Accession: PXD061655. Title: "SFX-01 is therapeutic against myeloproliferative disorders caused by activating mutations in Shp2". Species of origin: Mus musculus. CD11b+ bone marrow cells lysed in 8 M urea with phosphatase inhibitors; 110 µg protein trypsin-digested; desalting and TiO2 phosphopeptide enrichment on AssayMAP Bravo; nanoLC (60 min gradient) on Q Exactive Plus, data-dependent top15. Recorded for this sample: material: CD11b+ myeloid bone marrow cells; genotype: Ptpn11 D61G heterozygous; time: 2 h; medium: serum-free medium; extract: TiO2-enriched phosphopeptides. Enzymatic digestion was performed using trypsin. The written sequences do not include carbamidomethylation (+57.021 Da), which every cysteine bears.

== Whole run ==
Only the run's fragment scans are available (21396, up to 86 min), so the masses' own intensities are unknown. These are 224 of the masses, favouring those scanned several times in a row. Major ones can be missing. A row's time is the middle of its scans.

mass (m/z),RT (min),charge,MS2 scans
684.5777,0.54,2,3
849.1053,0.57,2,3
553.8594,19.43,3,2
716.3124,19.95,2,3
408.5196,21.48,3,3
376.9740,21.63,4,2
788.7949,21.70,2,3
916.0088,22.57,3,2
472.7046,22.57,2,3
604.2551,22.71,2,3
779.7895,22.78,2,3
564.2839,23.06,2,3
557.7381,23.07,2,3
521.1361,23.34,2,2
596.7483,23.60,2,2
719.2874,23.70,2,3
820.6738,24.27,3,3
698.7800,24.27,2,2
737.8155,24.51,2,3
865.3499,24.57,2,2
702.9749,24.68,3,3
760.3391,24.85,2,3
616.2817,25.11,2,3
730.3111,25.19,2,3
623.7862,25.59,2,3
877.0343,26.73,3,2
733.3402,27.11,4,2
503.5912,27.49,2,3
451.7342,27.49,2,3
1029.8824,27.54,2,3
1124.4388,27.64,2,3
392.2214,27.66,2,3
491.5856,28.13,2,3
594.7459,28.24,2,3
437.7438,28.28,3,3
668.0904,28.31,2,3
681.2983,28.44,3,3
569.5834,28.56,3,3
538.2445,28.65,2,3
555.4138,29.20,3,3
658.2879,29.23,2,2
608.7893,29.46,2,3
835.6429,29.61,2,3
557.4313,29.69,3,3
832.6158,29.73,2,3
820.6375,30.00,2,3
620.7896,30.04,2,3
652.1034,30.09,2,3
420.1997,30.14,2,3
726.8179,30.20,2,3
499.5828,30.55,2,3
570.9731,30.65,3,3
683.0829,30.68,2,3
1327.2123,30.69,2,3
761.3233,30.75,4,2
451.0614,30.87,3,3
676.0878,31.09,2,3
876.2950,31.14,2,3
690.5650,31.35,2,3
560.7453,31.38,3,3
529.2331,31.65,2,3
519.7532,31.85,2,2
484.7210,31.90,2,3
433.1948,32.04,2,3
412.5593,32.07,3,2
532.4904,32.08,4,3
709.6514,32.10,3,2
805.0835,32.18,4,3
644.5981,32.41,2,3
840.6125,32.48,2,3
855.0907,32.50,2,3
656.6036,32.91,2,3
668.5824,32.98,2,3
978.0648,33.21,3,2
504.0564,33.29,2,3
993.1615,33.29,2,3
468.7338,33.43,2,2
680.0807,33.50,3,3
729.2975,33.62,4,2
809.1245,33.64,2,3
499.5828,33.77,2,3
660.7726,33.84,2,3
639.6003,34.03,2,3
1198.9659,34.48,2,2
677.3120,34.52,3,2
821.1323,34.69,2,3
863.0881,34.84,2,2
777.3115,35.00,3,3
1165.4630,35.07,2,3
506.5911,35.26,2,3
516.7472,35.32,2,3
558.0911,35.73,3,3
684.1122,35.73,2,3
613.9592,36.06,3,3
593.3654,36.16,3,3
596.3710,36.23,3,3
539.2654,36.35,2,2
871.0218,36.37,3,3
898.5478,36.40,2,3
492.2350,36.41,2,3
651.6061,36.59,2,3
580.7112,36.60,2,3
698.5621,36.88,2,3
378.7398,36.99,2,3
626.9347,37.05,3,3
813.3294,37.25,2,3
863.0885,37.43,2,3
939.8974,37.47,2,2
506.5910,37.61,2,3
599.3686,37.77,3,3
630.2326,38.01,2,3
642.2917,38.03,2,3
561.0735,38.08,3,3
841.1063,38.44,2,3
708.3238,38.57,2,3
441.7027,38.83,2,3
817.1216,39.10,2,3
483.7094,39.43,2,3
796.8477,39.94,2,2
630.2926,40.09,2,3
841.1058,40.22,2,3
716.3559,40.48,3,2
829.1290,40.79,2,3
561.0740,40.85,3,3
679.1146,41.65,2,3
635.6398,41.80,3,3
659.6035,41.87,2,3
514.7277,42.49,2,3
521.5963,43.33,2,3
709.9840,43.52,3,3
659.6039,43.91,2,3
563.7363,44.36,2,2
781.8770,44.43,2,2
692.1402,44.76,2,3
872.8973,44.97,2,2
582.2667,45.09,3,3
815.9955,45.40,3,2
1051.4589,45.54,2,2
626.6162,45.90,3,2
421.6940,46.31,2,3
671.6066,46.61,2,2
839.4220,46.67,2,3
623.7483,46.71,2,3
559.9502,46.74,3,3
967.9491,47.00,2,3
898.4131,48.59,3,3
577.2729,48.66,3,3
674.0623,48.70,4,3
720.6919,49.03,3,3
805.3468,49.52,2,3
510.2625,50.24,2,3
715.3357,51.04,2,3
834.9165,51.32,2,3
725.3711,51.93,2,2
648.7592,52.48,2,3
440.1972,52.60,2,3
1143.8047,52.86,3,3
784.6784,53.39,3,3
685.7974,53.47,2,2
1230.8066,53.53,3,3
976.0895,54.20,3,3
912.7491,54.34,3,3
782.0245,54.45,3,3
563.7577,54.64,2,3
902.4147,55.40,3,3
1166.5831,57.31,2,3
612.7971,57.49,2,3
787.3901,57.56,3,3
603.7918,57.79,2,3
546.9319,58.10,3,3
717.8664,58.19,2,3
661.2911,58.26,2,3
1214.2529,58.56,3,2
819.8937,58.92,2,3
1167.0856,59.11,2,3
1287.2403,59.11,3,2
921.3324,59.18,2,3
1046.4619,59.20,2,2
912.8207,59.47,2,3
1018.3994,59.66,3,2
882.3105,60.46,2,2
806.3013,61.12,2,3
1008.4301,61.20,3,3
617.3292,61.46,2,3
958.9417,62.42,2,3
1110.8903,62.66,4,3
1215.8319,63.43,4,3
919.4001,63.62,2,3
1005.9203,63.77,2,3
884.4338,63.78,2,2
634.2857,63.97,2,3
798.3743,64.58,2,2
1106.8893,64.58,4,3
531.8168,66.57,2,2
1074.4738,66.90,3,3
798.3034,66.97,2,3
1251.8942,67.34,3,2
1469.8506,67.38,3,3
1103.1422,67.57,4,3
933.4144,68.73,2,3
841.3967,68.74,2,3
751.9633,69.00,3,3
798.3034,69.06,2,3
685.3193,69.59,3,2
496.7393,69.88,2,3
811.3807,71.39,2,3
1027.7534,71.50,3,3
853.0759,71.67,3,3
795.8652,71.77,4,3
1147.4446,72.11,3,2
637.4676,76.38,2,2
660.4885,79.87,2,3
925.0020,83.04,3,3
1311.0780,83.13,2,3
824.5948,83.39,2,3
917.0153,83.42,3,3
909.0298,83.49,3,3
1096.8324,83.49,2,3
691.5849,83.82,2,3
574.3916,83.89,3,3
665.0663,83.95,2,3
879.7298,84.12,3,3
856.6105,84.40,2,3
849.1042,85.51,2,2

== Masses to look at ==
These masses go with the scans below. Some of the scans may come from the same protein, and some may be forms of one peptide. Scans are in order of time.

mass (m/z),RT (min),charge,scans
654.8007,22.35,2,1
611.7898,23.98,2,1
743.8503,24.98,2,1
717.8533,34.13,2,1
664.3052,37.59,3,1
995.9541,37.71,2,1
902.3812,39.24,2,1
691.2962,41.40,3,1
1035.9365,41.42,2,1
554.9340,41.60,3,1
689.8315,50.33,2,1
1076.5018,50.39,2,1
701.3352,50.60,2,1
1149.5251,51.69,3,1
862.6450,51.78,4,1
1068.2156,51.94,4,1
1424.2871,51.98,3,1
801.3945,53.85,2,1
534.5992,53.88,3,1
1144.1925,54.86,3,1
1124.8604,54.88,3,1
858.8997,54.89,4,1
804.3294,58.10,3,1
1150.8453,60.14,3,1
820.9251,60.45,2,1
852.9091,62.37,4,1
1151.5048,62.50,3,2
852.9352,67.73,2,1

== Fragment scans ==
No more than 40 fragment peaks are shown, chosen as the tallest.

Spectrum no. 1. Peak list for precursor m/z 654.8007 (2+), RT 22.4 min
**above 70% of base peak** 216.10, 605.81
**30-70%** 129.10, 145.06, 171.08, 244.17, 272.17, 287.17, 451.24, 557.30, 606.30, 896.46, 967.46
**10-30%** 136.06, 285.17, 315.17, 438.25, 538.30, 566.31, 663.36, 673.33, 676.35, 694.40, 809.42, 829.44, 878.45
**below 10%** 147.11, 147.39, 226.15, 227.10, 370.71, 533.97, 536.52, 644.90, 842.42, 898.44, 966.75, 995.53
Proposed peptides:
* SGAVSDRPGAS(ph)PK, probability 99%
Source protein: Nuclear pore complex protein Nup160 (Nup160, Q9Z0W3)
Peak identities: 129.10 is y1-H2O; 145.06 is b2; 147.11 is y1; 216.10 is b3; 226.15 is y2-H2O; 244.17 is y2; 287.17 is a4; 315.17 is b4; 538.30 is y6-H3PO4; 605.81 is prec-H3PO4 2+; 673.33 is b7; 694.40 is y7-H3PO4; 809.42 is y8-H3PO4; 896.46 is y9-H3PO4; 898.44 is b10; 967.46 is b11-H3PO4; 995.53 is y10-H3PO4

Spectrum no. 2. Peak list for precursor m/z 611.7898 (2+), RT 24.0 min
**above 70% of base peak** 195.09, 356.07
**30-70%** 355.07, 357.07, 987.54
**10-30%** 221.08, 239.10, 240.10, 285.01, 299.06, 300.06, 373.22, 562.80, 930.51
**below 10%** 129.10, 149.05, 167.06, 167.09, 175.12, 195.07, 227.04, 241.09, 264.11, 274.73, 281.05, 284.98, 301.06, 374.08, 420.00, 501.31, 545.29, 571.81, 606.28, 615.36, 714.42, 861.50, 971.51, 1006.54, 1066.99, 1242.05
Proposed peptides:
* HGS(ph)FVNKPTR, probability 99%
Source protein: SHC-transforming protein 1 (Shc1, P98083)
Peak identities: 167.09 is a2; 175.12 is y1; 195.09 is b2; 264.11 is b3-H3PO4; 373.22 is y3; 501.31 is y4; 562.80 is prec-H3PO4 2+; 615.36 is y5; 714.42 is y6; 861.50 is y7; 930.51 is y8-H3PO4; 987.54 is y9-H3PO4

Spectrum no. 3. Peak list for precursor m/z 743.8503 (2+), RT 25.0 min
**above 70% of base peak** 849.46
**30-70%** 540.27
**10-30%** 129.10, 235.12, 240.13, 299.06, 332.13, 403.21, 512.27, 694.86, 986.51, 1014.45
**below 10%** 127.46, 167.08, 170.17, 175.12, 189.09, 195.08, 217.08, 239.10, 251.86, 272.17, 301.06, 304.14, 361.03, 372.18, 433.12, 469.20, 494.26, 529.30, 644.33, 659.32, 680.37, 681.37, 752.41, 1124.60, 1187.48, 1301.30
Proposed peptides:
* VS(ph)PHHPAPTPNPR, probability 99%
Source protein: Runt-related transcription factor 1 (Runx1, Q03347)
Peak identities: 175.12 is y1; 235.12 is int PH; 272.17 is y2; 372.18 is int PHH; 403.21 is b4-H3PO4; 540.27 is b5-H3PO4; 681.37 is y6; 694.86 is prec-H3PO4 2+; 752.41 is y7; 849.46 is y8; 986.51 is y9

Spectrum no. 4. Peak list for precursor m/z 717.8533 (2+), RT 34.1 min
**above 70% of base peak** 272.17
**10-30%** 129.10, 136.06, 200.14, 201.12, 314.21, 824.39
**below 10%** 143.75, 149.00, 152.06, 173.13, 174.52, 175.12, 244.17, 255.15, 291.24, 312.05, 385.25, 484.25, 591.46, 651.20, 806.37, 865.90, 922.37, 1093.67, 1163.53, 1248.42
Proposed peptides:
* SILAKPSSS(ph)PDPR, probability 60%
* SILAKPS(ph)SSPDPR, probability 20%
* SILAKPSS(ph)SPDPR, probability 20%
The peaks do not settle the modification site.
Source protein: Death-inducer obliterator 1 (Dido1, Q8C9B9)
Peak identities, taking the likeliest candidate: 173.13 is a2; 175.12 is y1; 200.14 is int AK; 201.12 is b2; 255.15 is y2-NH3; 272.17 is y2; 314.21 is b3; 385.25 is b4; 484.25 is y4; 651.20 is int PSSS(ph)PD; 824.39 is y8-H3PO4; 922.37 is y8; 1163.53 is b11

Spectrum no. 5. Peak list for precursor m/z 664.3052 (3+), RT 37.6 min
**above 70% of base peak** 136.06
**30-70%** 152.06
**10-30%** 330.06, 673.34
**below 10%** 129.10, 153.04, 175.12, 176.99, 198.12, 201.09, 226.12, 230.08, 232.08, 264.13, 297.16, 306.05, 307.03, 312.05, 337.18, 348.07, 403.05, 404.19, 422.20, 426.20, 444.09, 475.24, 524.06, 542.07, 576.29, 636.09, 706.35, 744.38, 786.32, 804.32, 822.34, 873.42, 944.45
Proposed peptides:
* KSS(ph)PPASSPQAEAPTGGWR, probability 40%
* KSSPPASS(ph)PQAEAPTGGWR, probability 25%
* KS(ph)SPPASSPQAEAPTGGWR, probability 20%
* KSSPPAS(ph)SPQAEAPTGGWR, probability 5%
The peaks do not settle the modification site.
Source protein: G protein-coupled receptor kinase (GRK6, O70296)
Peak identities, taking the likeliest candidate: 175.12 is y1; 198.12 is b2-H2O; 232.08 is b4-NH3 2+; 337.18 is y6 2+; 475.24 is y4; 576.29 is y5; 673.34 is y6; 744.38 is y7; 804.32 is b8-H2O; 822.34 is b8; 873.42 is y8; 944.45 is y9

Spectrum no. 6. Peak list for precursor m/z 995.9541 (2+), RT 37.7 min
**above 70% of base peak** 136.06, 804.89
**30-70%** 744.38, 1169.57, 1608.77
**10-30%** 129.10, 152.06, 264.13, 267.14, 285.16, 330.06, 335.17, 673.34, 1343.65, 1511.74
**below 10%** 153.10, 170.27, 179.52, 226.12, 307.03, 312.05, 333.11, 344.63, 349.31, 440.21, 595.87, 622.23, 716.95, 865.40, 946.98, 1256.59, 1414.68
Proposed peptides:
* KSS(ph)PPASSPQAEAPTGGWR, probability 80%
* KS(ph)SPPASSPQAEAPTGGWR, probability 5%
The peaks do not settle the modification site.
Source protein: G protein-coupled receptor kinase (GRK6, O70296)
Peak identities, taking the likeliest candidate: 226.12 is int PQ; 285.16 is b3-H3PO4; 440.21 is int PPASS; 673.34 is y6; 744.38 is y7; 804.89 is y16 2+; 946.98 is prec-H3PO4 2+; 1169.57 is y11; 1256.59 is y12; 1343.65 is y13; 1414.68 is y14; 1511.74 is y15; 1608.77 is y16

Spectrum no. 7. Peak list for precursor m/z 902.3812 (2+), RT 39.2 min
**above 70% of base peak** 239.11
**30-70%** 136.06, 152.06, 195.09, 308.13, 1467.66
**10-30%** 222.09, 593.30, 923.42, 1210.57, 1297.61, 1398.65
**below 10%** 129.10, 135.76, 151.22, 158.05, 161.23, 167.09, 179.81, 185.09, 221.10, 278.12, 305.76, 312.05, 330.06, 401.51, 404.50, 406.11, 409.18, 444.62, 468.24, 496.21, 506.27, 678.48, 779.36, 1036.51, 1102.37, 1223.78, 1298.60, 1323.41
Proposed peptides:
* THS(ph)TSSSIGSGESPFSR, probability 99%
Source protein: Protein NDRG3 (Ndrg3, Q9QYF9)
Peak identities: 221.10 is b2-H2O; 239.11 is b2; 308.13 is b3-H3PO4; 406.11 is b3; 409.18 is b4-H3PO4; 496.21 is b5-H3PO4; 506.27 is y4; 593.30 is y5; 779.36 is y7; 923.42 is y9; 1036.51 is y10; 1210.57 is y12; 1297.61 is y13; 1398.65 is y14; 1467.66 is y15-H3PO4

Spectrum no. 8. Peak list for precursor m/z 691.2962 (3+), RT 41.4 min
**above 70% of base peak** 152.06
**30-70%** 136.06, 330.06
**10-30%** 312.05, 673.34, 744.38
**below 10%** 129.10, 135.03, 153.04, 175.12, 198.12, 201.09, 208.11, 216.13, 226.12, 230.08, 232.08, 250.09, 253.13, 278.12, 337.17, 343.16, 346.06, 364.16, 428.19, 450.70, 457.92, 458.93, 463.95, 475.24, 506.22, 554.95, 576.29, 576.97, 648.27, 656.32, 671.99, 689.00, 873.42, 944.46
Proposed peptides:
* KSS(ph)PPASS(ph)PQAEAPTGGWR at M+1, probability 75%
* KSS(ph)PPAS(ph)SPQAEAPTGGWR at M+1, probability 15%
The peaks do not settle the modification site.
Source protein: G protein-coupled receptor kinase (GRK6, O70296)
Peak identities, taking the likeliest candidate: 175.12 is y1; 198.12 is b2-H2O; 216.13 is b2; 337.17 is y6 2+; 475.24 is y4; 576.29 is y5; 648.27 is b6; 673.34 is y6; 744.38 is y7; 873.42 is y8; 944.46 is y9

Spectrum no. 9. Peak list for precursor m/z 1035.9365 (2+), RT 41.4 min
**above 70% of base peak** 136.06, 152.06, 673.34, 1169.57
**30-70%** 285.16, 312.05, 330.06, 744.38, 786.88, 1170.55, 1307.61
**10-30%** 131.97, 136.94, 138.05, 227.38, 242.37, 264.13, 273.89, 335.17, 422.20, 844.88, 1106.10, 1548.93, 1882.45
Proposed peptides:
* KSS(ph)PPASS(ph)PQAEAPTGGWR, probability 40%
* KSS(ph)PPAS(ph)SPQAEAPTGGWR, probability 5%
* KS(ph)SPPASS(ph)PQAEAPTGGWR, probability 5%
The peaks do not settle the modification site.
Source protein: G protein-coupled receptor kinase (GRK6, O70296), if the peptide is right
Peak identities, taking the likeliest candidate: 285.16 is b3-H3PO4; 673.34 is y6; 744.38 is y7; 844.88 is y16 2+; 1169.57 is y11

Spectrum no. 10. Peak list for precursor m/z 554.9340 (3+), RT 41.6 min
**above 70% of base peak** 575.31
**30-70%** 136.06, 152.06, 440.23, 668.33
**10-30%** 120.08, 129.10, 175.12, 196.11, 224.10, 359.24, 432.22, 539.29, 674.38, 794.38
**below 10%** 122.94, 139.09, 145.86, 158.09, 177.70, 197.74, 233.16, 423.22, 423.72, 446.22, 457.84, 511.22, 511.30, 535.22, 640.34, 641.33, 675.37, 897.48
Proposed peptides:
* RGPEVEGS(ph)PVSEALR, probability 99%
Source protein: Bromodomain and WD repeat-containing protein 1 (Brwd1, Q921C3)
Peak identities: 158.09 is y1-NH3; 175.12 is y1; 359.24 is y3; 440.23 is b4; 446.22 is b9-H3PO4 2+; 511.30 is a5; 539.29 is b5; 575.31 is y5; 640.34 is a6; 668.33 is b6; 674.38 is y6; 794.38 is b8-H3PO4; 897.48 is y9-H3PO4

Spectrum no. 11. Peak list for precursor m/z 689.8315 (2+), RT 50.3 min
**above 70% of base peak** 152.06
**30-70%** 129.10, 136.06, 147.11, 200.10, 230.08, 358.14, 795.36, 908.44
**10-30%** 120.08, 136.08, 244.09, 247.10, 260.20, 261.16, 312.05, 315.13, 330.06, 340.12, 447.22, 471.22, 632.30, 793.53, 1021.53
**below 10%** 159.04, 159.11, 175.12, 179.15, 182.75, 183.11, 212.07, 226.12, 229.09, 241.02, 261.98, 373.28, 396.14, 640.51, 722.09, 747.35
Proposed peptides:
* (carb)-DAQILYNAGENK, probability 80%
Source protein: Annexin A3 (Anxa3, O35639), if the peptide is right
Peak identities: 129.10 is y1-H2O; 136.08 is imm Y; 147.11 is y1; 159.04 is b1; 212.07 is b2-H2O; 230.08 is b2; 261.16 is y2; 340.12 is b3-H2O; 358.14 is b3; 447.22 is y4; 471.22 is b4; 632.30 is y6; 747.35 is b6; 795.36 is y7; 908.44 is y8; 1021.53 is y9

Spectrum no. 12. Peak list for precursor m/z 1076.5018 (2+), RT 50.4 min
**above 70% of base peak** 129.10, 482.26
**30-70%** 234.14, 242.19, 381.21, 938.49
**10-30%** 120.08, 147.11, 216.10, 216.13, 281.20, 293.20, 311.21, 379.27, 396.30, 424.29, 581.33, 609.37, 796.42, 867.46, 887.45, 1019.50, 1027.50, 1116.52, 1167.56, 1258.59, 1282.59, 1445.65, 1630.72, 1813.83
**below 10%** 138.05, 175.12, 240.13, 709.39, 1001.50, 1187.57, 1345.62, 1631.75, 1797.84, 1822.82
Proposed peptides:
* KLS(ph)IGQYDNDAASQVTFSK, probability 99%
Source protein: Tensin-3 (Tns3, Q5SSZ5)
Peak identities: 120.08 is imm F; 129.10 is y1-H2O; 147.11 is y1; 216.10 is int SQ; 216.13 is y2-H2O; 234.14 is y2; 242.19 is b2; 311.21 is b3-H3PO4; 381.21 is y3; 424.29 is b4-H3PO4; 482.26 is y4; 581.33 is y5; 609.37 is b6-H3PO4; 709.39 is y6; 796.42 is y7; 867.46 is y8; 887.45 is b8-H3PO4; 938.49 is y9; 1001.50 is b9-H3PO4; 1027.50 is prec-H3PO4 2+; 1116.52 is b10-H3PO4; 1167.56 is y11; 1187.57 is b11-H3PO4; 1258.59 is b12-H3PO4; 1282.59 is y12; 1345.62 is b13-H3PO4; 1445.65 is y13; 1630.72 is y15

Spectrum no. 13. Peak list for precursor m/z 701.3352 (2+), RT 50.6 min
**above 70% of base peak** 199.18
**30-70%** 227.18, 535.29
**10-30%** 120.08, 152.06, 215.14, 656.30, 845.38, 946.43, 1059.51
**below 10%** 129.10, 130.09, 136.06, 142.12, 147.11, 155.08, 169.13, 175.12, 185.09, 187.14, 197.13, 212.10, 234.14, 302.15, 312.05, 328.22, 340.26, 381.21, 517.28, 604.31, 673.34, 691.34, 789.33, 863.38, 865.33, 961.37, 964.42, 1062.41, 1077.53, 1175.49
Proposed peptides:
* IILTGDSS(ph)PGFSK, probability 85%
* IILTGDS(ph)SPGFSK, probability 10%
The peaks do not settle the modification site.
Source protein: CREB-regulated transcription coactivator 2 (Crtc2, Q3U182)
Peak identities, taking the likeliest candidate: 120.08 is imm F; 129.10 is y1-H2O; 130.09 is y1-NH3; 147.11 is y1; 155.08 is int PG; 187.14 is int LT-CO; 197.13 is int LT-H2O; 199.18 is a2; 215.14 is int LT; 227.18 is b2; 234.14 is y2; 302.15 is int PGF; 328.22 is int ILT; 340.26 is b3; 381.21 is y3; 517.28 is y5-H2O; 535.29 is y5; 604.31 is y6-H3PO4; 691.34 is y7-H3PO4; 863.38 is y9-H3PO4; 946.43 is b9-H2O; 961.37 is y9; 1062.41 is y10; 1077.53 is y11-H3PO4; 1175.49 is y11

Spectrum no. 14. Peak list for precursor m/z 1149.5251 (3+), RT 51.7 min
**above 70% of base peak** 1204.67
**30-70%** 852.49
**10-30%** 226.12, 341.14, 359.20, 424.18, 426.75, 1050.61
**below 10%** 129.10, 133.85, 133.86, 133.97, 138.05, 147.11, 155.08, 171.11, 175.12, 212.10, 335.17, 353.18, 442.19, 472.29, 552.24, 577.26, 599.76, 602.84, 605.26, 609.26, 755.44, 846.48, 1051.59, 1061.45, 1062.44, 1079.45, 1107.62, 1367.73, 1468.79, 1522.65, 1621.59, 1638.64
Proposed peptides:
* TSSDS(ph)ALHTSVM(ox)NPNPQDTYPGPTPPSVLPSR, probability 20%
* TSS(ph)DSALHTSVM(ox)NPNPQDTYPGPTPPSVLPSR, probability 20%
* TS(ph)SDSALHTSVM(ox)NPNPQDTYPGPTPPSVLPSR, probability 20%
* TSSDSALHTS(ph)VM(ox)NPNPQDTYPGPTPPSVLPSR, probability 15%
The peaks do not settle the modification site.
Source protein: CREB-regulated transcription coactivator 2 (Crtc2, Q3U182), if the peptide is right
Peak identities, taking the likeliest candidate: 155.08 is int PG; 175.12 is y1; 212.10 is int NP; 226.12 is int PQ; 341.14 is int PQD; 353.18 is int PGPT; 359.20 is y3; 426.75 is y8 2+; 442.19 is int PQDT; 472.29 is y4; 552.24 is int PNPQD; 602.84 is y12 2+; 605.26 is int PQDTY; 755.44 is y7; 852.49 is y8; 1050.61 is y10; 1107.62 is y11; 1204.67 is y12; 1367.73 is y13; 1468.79 is y14; 1638.64 is b15

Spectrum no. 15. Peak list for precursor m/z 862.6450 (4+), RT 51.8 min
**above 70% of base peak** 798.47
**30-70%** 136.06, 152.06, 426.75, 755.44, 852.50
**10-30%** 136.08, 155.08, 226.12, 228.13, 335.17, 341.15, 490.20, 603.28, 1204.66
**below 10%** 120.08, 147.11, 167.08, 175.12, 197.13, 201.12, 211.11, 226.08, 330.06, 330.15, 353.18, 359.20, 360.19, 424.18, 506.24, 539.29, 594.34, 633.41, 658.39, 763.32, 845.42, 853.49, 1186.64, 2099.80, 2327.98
Proposed peptides:
* TS(ph)SDSALHTSVM(ox)NPNPQDTYPGPTPPSVLPSR at M+1, probability 10%
* TSS(ph)DSALHTSVM(ox)NPNPQDTYPGPTPPSVLPSR at M+1, probability 10%
* TSSDS(ph)ALHTSVM(ox)NPNPQDTYPGPTPPSVLPSR at M+1, probability 10%
* TSSDSALHTS(ph)VM(ox)NPNPQDTYPGPTPPSVLPSR at M+1, probability 10%
The peaks do not settle the modification site.
Source protein: CREB-regulated transcription coactivator 2 (Crtc2, Q3U182), if the peptide is right
Peak identities, taking the likeliest candidate: 136.08 is imm Y; 175.12 is y1; 228.13 is y4-NH3 2+; 341.15 is int PQD; 353.18 is int PGPT; 359.20 is y3; 426.75 is y8 2+; 658.39 is y6; 755.44 is y7; 852.50 is y8; 1204.66 is y12

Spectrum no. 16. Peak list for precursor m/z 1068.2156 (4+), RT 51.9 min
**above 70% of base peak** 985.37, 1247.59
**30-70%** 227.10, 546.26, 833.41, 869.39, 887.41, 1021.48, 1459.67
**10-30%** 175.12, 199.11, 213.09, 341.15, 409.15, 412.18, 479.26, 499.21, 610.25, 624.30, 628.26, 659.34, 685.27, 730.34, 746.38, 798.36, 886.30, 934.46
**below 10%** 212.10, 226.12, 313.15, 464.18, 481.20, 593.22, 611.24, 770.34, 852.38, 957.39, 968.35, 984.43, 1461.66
Proposed peptides:
* HDSS(ph)PPNAVPNTADEGIADTLPENASEPDPESTSSLNQER at M+1, probability 70%
* HDS(ph)SPPNAVPNTADEGIADTLPENASEPDPESTSSLNQER at M+1, probability 20%
The peaks do not settle the modification site.
Source protein: Death-inducer obliterator 1 (Dido1, Q8C9B9)
Peak identities, taking the likeliest candidate: 175.12 is y1; 199.11 is int PE-CO; 212.10 is int PN; 213.09 is int PD; 227.10 is int PE; 313.15 is int PNT; 341.15 is int PEN; 409.15 is b4-H3PO4; 412.18 is int PENA; 479.26 is int PPNAV; 499.21 is int PNTAD; 546.26 is y4; 624.30 is y11 2+; 628.26 is int PNTADE; 659.34 is y5; 730.34 is y13 2+; 746.38 is y6; 833.41 is y7; 886.30 is b8; 887.41 is b9-H3PO4; 934.46 is y8; 968.35 is b9-NH3; 985.37 is b9; 1021.48 is y9; 1247.59 is y11; 1459.67 is y13

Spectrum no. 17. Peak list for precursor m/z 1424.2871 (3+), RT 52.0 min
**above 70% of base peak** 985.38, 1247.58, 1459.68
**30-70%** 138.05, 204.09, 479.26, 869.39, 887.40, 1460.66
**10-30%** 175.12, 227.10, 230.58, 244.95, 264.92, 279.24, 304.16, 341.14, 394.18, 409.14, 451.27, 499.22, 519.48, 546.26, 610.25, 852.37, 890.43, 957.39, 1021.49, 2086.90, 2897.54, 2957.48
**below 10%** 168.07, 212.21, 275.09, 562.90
Proposed peptides:
* HDSS(ph)PPNAVPNTADEGIADTLPENASEPDPESTSSLNQER at M+2, probability 50%
* HDS(ph)SPPNAVPNTADEGIADTLPENASEPDPESTSSLNQER at M+2, probability 10%
The peaks do not settle the modification site.
Source protein: Death-inducer obliterator 1 (Dido1, Q8C9B9), if the peptide is right
Peak identities, taking the likeliest candidate: 175.12 is y1; 227.10 is int PE; 304.16 is y2; 341.14 is int PEN; 409.14 is b4-H3PO4; 479.26 is int PPNAV; 499.22 is int PNTAD; 546.26 is y4; 887.40 is b9-H3PO4; 985.38 is b9; 1021.49 is y9; 1247.58 is y11; 1459.68 is y13; 2086.90 is y19

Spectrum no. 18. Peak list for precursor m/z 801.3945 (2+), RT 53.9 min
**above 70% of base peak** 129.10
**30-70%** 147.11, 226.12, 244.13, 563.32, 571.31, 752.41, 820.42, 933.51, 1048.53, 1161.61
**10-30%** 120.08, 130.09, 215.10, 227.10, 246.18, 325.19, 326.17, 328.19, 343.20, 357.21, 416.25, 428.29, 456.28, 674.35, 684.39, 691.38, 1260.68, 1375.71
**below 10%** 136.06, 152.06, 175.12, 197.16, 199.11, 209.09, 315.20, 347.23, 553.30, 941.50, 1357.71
Proposed peptides:
* KDVLDIEQFS(ph)TVK, probability 98%
Source protein: G protein-coupled receptor kinase (GRK6, O70296) (or a close relative)
Peak identities: 120.08 is imm F; 129.10 is y1-H2O; 130.09 is y1-NH3; 147.11 is y1; 215.10 is int DV; 226.12 is b2-H2O; 227.10 is b2-NH3; 244.13 is b2; 246.18 is y2; 315.20 is a3; 325.19 is b3-H2O; 326.17 is b3-NH3; 328.19 is int DVL; 343.20 is b3; 347.23 is y3; 416.25 is y4-H3PO4; 428.29 is a4; 456.28 is b4; 553.30 is b5-H2O; 563.32 is y5-H3PO4; 571.31 is b5; 684.39 is b6; 691.38 is y6-H3PO4; 752.41 is prec-H3PO4 2+; 820.42 is y7-H3PO4; 933.51 is y8-H3PO4; 1048.53 is y9-H3PO4; 1161.61 is y10-H3PO4; 1260.68 is y11-H3PO4; 1357.71 is b12-H3PO4; 1375.71 is y12-H3PO4

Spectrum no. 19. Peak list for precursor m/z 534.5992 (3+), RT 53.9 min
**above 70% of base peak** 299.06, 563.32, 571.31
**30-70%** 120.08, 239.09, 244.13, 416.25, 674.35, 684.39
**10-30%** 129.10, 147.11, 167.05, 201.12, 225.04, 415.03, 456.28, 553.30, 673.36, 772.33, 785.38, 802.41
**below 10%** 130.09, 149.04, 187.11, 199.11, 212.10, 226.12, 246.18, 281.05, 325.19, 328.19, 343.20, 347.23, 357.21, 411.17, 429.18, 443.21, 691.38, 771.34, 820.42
The same neutral mass as scan 18, at another charge and at about the same time. Shared peaks include scan 18's b2, b3, b4, b5, b6, y1, y2 and y3.
Proposed peptides:
* KDVLDIEQFS(ph)TVK, probability 95%
Source protein: G protein-coupled receptor kinase (GRK6, O70296) (or a close relative)
Peak identities: 120.08 is imm F; 129.10 is y1-H2O; 130.09 is y1-NH3; 147.11 is y1; 201.12 is int TV; 226.12 is b2-H2O; 244.13 is b2; 246.18 is y2; 325.19 is b3-H2O; 328.19 is int DVL; 343.20 is b3; 347.23 is y3; 416.25 is y4-H3PO4; 443.21 is int DVLD; 456.28 is b4; 553.30 is b5-H2O; 563.32 is y5-H3PO4; 571.31 is b5; 684.39 is b6; 691.38 is y6-H3PO4; 771.34 is y6-H2O; 772.33 is y6-NH3; 820.42 is y7-H3PO4

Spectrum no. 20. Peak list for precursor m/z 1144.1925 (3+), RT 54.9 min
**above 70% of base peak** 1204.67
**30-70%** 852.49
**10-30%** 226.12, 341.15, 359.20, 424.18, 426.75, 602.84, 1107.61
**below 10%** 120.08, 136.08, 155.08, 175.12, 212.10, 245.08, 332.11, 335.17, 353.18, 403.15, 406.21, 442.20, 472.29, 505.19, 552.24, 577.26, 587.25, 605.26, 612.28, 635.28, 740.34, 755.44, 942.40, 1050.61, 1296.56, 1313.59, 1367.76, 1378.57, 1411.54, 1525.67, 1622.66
Proposed peptides:
* TSSDS(ph)ALHTSVMNPNPQDTYPGPTPPSVLPSR, probability 20%
* TSS(ph)DSALHTSVMNPNPQDTYPGPTPPSVLPSR, probability 20%
* TSSDSALHTS(ph)VMNPNPQDTYPGPTPPSVLPSR, probability 15%
* TS(ph)SDSALHTSVMNPNPQDTYPGPTPPSVLPSR, probability 15%
The peaks do not settle the modification site.
Source protein: CREB-regulated transcription coactivator 2 (Crtc2, Q3U182), if the peptide is right
Peak identities, taking the likeliest candidate: 136.08 is imm Y; 155.08 is int PG; 175.12 is y1; 212.10 is int NP; 226.12 is int PQ; 341.15 is int PQD; 353.18 is int PGPT; 359.20 is y3; 426.75 is y8 2+; 442.20 is int PQDT; 472.29 is y4; 552.24 is int PNPQD; 602.84 is y12 2+; 605.26 is int PQDTY; 755.44 is y7; 852.49 is y8; 1107.61 is y11; 1204.67 is y12; 1313.59 is b13-H3PO4; 1378.57 is b26-NH3 2+; 1622.66 is b15

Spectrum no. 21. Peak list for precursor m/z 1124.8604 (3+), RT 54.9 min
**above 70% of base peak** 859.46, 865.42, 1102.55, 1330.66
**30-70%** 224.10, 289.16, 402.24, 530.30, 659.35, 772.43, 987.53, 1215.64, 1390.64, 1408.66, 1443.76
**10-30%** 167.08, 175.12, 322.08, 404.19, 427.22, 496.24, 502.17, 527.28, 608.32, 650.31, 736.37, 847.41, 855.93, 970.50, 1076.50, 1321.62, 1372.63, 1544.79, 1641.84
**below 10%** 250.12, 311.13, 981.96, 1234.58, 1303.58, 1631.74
Proposed peptides:
* VTNGVHQEPNTGSSPGS(ph)PTLDIDQSIEQLNR at M+2, probability 98%
Source protein: Tensin-3 (Tns3, Q5SSZ5)
Peak identities: 175.12 is y1; 289.16 is y2; 322.08 is int PGS(ph); 402.24 is y3; 427.22 is int PTLD; 530.30 is y4; 608.32 is b6; 659.35 is y5; 736.37 is b7; 772.43 is y6; 847.41 is b8-H2O; 855.93 is y15-H3PO4 2+; 859.46 is y7; 865.42 is b8; 970.50 is y8-NH3; 981.96 is y17 2+; 987.53 is y8; 1076.50 is b10; 1102.55 is y9; 1215.64 is y10; 1234.58 is b12; 1321.62 is b13; 1330.66 is y11; 1390.64 is b14-H2O; 1408.66 is b14; 1443.76 is y12; 1544.79 is y13; 1631.74 is b17-H3PO4; 1641.84 is y14

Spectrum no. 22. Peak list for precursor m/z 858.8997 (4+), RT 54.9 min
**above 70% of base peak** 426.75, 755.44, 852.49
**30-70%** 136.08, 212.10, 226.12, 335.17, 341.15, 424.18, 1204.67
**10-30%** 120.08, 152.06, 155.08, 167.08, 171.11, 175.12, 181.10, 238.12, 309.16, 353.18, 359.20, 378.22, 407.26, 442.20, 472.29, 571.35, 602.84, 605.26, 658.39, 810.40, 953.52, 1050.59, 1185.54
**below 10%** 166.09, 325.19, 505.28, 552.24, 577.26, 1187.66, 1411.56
Proposed peptides:
* TS(ph)SDSALHTSVMNPNPQDTYPGPTPPSVLPSR at M+2, probability 20%
* TSS(ph)DSALHTSVMNPNPQDTYPGPTPPSVLPSR at M+2, probability 15%
* TSSDSALHTS(ph)VMNPNPQDTYPGPTPPSVLPSR at M+2, probability 15%
* TSSDS(ph)ALHTSVMNPNPQDTYPGPTPPSVLPSR at M+2, probability 15%
The peaks do not settle the modification site.
Source protein: CREB-regulated transcription coactivator 2 (Crtc2, Q3U182), if the peptide is right
Peak identities, taking the likeliest candidate: 136.08 is imm Y; 155.08 is int PG; 175.12 is y1; 212.10 is int NP; 226.12 is int PQ; 309.16 is int PNP; 341.15 is int PQD; 353.18 is int PGPT; 359.20 is y3; 378.22 is y7 2+; 426.75 is y8 2+; 472.29 is y4; 552.24 is int PNPQD; 571.35 is y5; 602.84 is y12 2+; 605.26 is int PQDTY; 658.39 is y6; 755.44 is y7; 852.49 is y8; 1050.59 is y10; 1204.67 is y12; 1411.56 is b13

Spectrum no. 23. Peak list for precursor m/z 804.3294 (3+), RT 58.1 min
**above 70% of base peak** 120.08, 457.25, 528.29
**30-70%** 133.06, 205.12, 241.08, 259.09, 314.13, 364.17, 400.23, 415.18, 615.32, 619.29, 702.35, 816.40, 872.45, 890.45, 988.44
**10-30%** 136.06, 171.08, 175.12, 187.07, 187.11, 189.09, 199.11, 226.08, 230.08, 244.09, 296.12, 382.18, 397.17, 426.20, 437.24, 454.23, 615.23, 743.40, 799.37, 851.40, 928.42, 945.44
Proposed peptides:
* FSFLAS(ph)DTEEEEENSSAGPGAR at M+1, probability 65%
* FSFLASDT(ph)EEEEENSSAGPGAR at M+1, probability 20%
* FS(ph)FLASDTEEEEENSSAGPGAR at M+1, probability 5%
The peaks do not settle the modification site.
Source protein: Histone-lysine N-methyltransferase SETD1A (Setd1a, E9PYH6)
Peak identities, taking the likeliest candidate: 120.08 is imm F; 175.12 is y1; 226.08 is int EN-H2O; 241.08 is int EE-H2O; 244.09 is int EN; 259.09 is int EE; 364.17 is b3-H2O; 382.18 is b3; 400.23 is y4; 457.25 is y5; 528.29 is y6; 615.32 is y7; 702.35 is y8; 799.37 is y9-NH3; 816.40 is y9; 851.40 is b8-H3PO4; 928.42 is y10-NH3; 945.44 is y10

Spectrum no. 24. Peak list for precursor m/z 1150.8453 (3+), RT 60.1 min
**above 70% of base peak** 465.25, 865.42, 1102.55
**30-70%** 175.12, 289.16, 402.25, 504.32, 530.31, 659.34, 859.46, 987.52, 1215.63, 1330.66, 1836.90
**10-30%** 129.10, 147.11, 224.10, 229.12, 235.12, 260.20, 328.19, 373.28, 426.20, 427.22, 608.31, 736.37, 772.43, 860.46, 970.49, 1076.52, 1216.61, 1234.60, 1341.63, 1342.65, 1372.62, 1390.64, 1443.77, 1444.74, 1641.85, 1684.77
Proposed peptides:
* VTNGVHQEPNTGSS(ph)PGS(ph)PTLDIDQSIEQLNR, probability 65%
* VTNGVHQEPNTGS(ph)SPGS(ph)PTLDIDQSIEQLNR, probability 20%
* VTNGVHQEPNT(ph)GSSPGS(ph)PTLDIDQSIEQLNR, probability 5%
The peaks do not settle the modification site.
Source protein: Tensin-3 (Tns3, Q5SSZ5)
Peak identities, taking the likeliest candidate: 175.12 is y1; 229.12 is int LD; 289.16 is y2; 402.25 is y3; 427.22 is int PTLD; 530.31 is y4; 608.31 is b6; 659.34 is y5; 736.37 is b7; 772.43 is y6; 859.46 is y7; 865.42 is b8; 970.49 is y8-NH3; 987.52 is y8; 1076.52 is b10; 1102.55 is y9; 1215.63 is y10; 1330.66 is y11; 1390.64 is b14-H3PO4; 1641.85 is y14

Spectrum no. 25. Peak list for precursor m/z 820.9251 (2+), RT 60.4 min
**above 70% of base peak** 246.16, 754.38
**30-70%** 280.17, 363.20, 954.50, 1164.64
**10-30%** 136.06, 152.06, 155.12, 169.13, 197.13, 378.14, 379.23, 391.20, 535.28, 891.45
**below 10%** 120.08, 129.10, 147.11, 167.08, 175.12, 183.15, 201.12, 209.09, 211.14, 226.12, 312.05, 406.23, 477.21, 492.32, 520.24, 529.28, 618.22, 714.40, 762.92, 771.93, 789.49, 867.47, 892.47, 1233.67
Proposed peptides:
* VPLS(ph)PLSLPAGPADAR, probability 99%
Source protein: CREB-regulated transcription coactivator 2 (Crtc2, Q3U182)
Peak identities: 169.13 is a2; 175.12 is y1; 183.15 is int PL-CO; 197.13 is b2; 201.12 is int LS; 211.14 is int PL; 226.12 is int PAG; 246.16 is y2; 378.14 is int PLS(ph); 379.23 is b4-H3PO4; 477.21 is b4; 529.28 is y5; 754.38 is y8; 771.93 is prec-H3PO4 2+; 789.49 is b8-H3PO4; 867.47 is y9; 954.50 is y10; 1164.64 is y12; 1233.67 is y13-H3PO4

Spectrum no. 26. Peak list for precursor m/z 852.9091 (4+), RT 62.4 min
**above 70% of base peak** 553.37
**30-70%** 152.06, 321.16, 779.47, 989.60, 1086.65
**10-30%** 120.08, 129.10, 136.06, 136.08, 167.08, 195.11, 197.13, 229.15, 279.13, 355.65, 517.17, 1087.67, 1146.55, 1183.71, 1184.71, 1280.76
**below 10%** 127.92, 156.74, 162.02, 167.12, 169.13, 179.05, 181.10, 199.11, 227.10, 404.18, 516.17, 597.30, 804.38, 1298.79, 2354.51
Proposed peptides:
* YSVHSIDTAATSTT(ph)PPGS(ph)PPPPPPLPEPPVLK at M+1, probability 20%
* YSVHSIDTAATS(ph)TTPPGS(ph)PPPPPPLPEPPVLK at M+1, probability 10%
The peaks do not settle the modification site.
Source protein: Death-inducer obliterator 1 (Dido1, Q8C9B9), if the peptide is right
Peak identities, taking the likeliest candidate: 129.10 is y1-H2O; 136.08 is imm Y; 167.12 is int PP-CO; 169.13 is int PV-CO; 195.11 is int PP; 197.13 is int PV; 199.11 is int PE-CO; 227.10 is int PE; 553.37 is y5; 779.47 is y7; 989.60 is y9; 1086.65 is y10; 1146.55 is b11; 1183.71 is y11; 1184.71 is y11 M+1; 1280.76 is y12

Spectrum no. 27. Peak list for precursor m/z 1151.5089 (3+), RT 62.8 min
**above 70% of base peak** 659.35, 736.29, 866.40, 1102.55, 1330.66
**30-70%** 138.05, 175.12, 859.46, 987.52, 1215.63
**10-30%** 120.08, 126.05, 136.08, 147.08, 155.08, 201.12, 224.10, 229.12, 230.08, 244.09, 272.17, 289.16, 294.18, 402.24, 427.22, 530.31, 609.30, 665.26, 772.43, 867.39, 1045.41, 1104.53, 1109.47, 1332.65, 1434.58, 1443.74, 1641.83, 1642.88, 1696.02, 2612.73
Proposed peptides:
* VTN(deam)GVHQEPNT(ph)GS(ph)SPGSPTLDIDQSIEQLNR at M+1, probability 90%
Source protein: Tensin-3 (Tns3, Q5SSZ5)
Peak identities: 155.08 is int PG; 175.12 is y1; 201.12 is b2; 229.12 is int LD; 244.09 is int DQ; 289.16 is y2; 402.24 is y3; 427.22 is int PTLD; 530.31 is y4; 609.30 is b6; 659.35 is y5; 736.29 is b14-H3PO4 2+; 772.43 is y6; 859.46 is y7; 866.40 is b8; 987.52 is y8; 1102.55 is y9; 1215.63 is y10; 1330.66 is y11; 1443.74 is y12; 1641.83 is y14

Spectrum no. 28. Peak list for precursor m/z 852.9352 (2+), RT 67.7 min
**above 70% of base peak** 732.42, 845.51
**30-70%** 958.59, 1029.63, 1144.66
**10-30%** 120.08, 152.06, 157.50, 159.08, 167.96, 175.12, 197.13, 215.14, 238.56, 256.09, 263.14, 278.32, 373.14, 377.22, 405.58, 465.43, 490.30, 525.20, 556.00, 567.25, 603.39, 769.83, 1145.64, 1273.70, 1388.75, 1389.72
Proposed peptides:
* GTGTDEDALIEILTTR, probability 99%
Source protein: Annexin A3 (Anxa3, O35639)
Peak identities: 159.08 is b2; 175.12 is y1; 197.13 is int LT-H2O; 215.14 is int LT; 377.22 is y3; 490.30 is y4; 603.39 is y5; 732.42 is y6; 845.51 is y7; 958.59 is y8; 1029.63 is y9; 1144.66 is y10; 1273.70 is y11; 1388.75 is y12

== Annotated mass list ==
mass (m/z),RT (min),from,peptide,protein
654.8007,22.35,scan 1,SGAVSDRPGAS(ph)PK,Nup160
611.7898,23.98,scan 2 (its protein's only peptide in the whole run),HGS(ph)FVNKPTR,Shc1 (rests on one peptide)
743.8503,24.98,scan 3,VS(ph)PHHPAPTPNPR,Runx1
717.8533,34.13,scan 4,SILAKPSSS(ph)PDPR (site uncertain),Dido1
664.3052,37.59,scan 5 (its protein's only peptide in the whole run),KSS(ph)PPASSPQAEAPTGGWR (site uncertain),GRK6 (rests on one peptide)
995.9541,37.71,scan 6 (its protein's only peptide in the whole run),KSS(ph)PPASSPQAEAPTGGWR (site uncertain),GRK6 (rests on one peptide)
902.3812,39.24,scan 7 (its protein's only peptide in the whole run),THS(ph)TSSSIGSGESPFSR,Ndrg3 (rests on one peptide)
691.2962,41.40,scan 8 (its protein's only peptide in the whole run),KSS(ph)PPASS(ph)PQAEAPTGGWR at M+1 (site uncertain),GRK6 (rests on one peptide)
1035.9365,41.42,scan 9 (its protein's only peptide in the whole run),KSS(ph)PPASS(ph)PQAEAPTGGWR (only a guess),"GRK6, if the peptide is right (rests on one peptide)"
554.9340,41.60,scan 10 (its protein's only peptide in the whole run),RGPEVEGS(ph)PVSEALR,Brwd1 (rests on one peptide)
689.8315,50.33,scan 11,(carb)-DAQILYNAGENK (uncertain),"Anxa3, if the peptide is right"
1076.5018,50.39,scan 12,KLS(ph)IGQYDNDAASQVTFSK,Tns3
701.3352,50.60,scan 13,IILTGDSS(ph)PGFSK (site uncertain),Crtc2
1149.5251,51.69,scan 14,TSSDS(ph)ALHTSVM(ox)NPNPQDTYPGPTPPSVLPSR (only a guess),"Crtc2, if the peptide is right"
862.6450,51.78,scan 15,TS(ph)SDSALHTSVM(ox)NPNPQDTYPGPTPPSVLPSR at M+1 (only a guess),"Crtc2, if the peptide is right"
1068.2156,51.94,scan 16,HDSS(ph)PPNAVPNTADEGIADTLPENASEPDPESTSSLNQER at M+1 (site uncertain),Dido1
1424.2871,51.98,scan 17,HDSS(ph)PPNAVPNTADEGIADTLPENASEPDPESTSSLNQER at M+2 (only a guess),"Dido1, if the peptide is right"
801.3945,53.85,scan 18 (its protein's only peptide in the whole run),KDVLDIEQFS(ph)TVK,GRK6 (or a close relative) (rests on one peptide)
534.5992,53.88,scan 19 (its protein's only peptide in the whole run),KDVLDIEQFS(ph)TVK,GRK6 (or a close relative) (rests on one peptide)
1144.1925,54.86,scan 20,TSSDS(ph)ALHTSVMNPNPQDTYPGPTPPSVLPSR (only a guess),"Crtc2, if the peptide is right"
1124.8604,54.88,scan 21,VTNGVHQEPNTGSSPGS(ph)PTLDIDQSIEQLNR at M+2,Tns3
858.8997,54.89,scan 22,TS(ph)SDSALHTSVMNPNPQDTYPGPTPPSVLPSR at M+2 (only a guess),"Crtc2, if the peptide is right"
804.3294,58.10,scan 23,FSFLAS(ph)DTEEEEENSSAGPGAR at M+1 (site uncertain),Setd1a
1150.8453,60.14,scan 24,VTNGVHQEPNTGSS(ph)PGS(ph)PTLDIDQSIEQLNR (site uncertain),Tns3
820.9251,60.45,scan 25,VPLS(ph)PLSLPAGPADAR,Crtc2
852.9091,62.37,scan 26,YSVHSIDTAATSTT(ph)PPGS(ph)PPPPPPLPEPPVLK at M+1 (only a guess),"Dido1, if the peptide is right"
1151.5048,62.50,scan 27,VTN(deam)GVHQEPNT(ph)GS(ph)SPGSPTLDIDQSIEQLNR at M+1,Tns3
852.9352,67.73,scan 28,GTGTDEDALIEILTTR,Anxa3

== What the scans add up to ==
- Scans 4 and 16: 2 peptides of Death-inducer obliterator 1 (Dido1, Q8C9B9). These scans cover residues 884-923 and 1008-1020 of its 2256 residues. Scans 17 and 26 may belong here too.
- Scans 5, 6, 8, 18 and 19: 2 peptides of G protein-coupled receptor kinase (GRK6, O70296). These scans cover residues 475-487 and 571-589 of its 589 residues. 1 of the peptides could also come from a close relative. Scan 9 may belong here too.
- Scans 12, 21, 24 and 27: 2 peptides of Tensin-3 (Tns3, Q5SSZ5). These scans cover residues 674-704 and 767-785 of its 1440 residues.
- Scans 13 and 25: 2 peptides of CREB-regulated transcription coactivator 2 (Crtc2, Q3U182). These scans cover residues 431-446 and 616-628 of its 692 residues. Scans 14, 15, 20 and 22 may belong here too.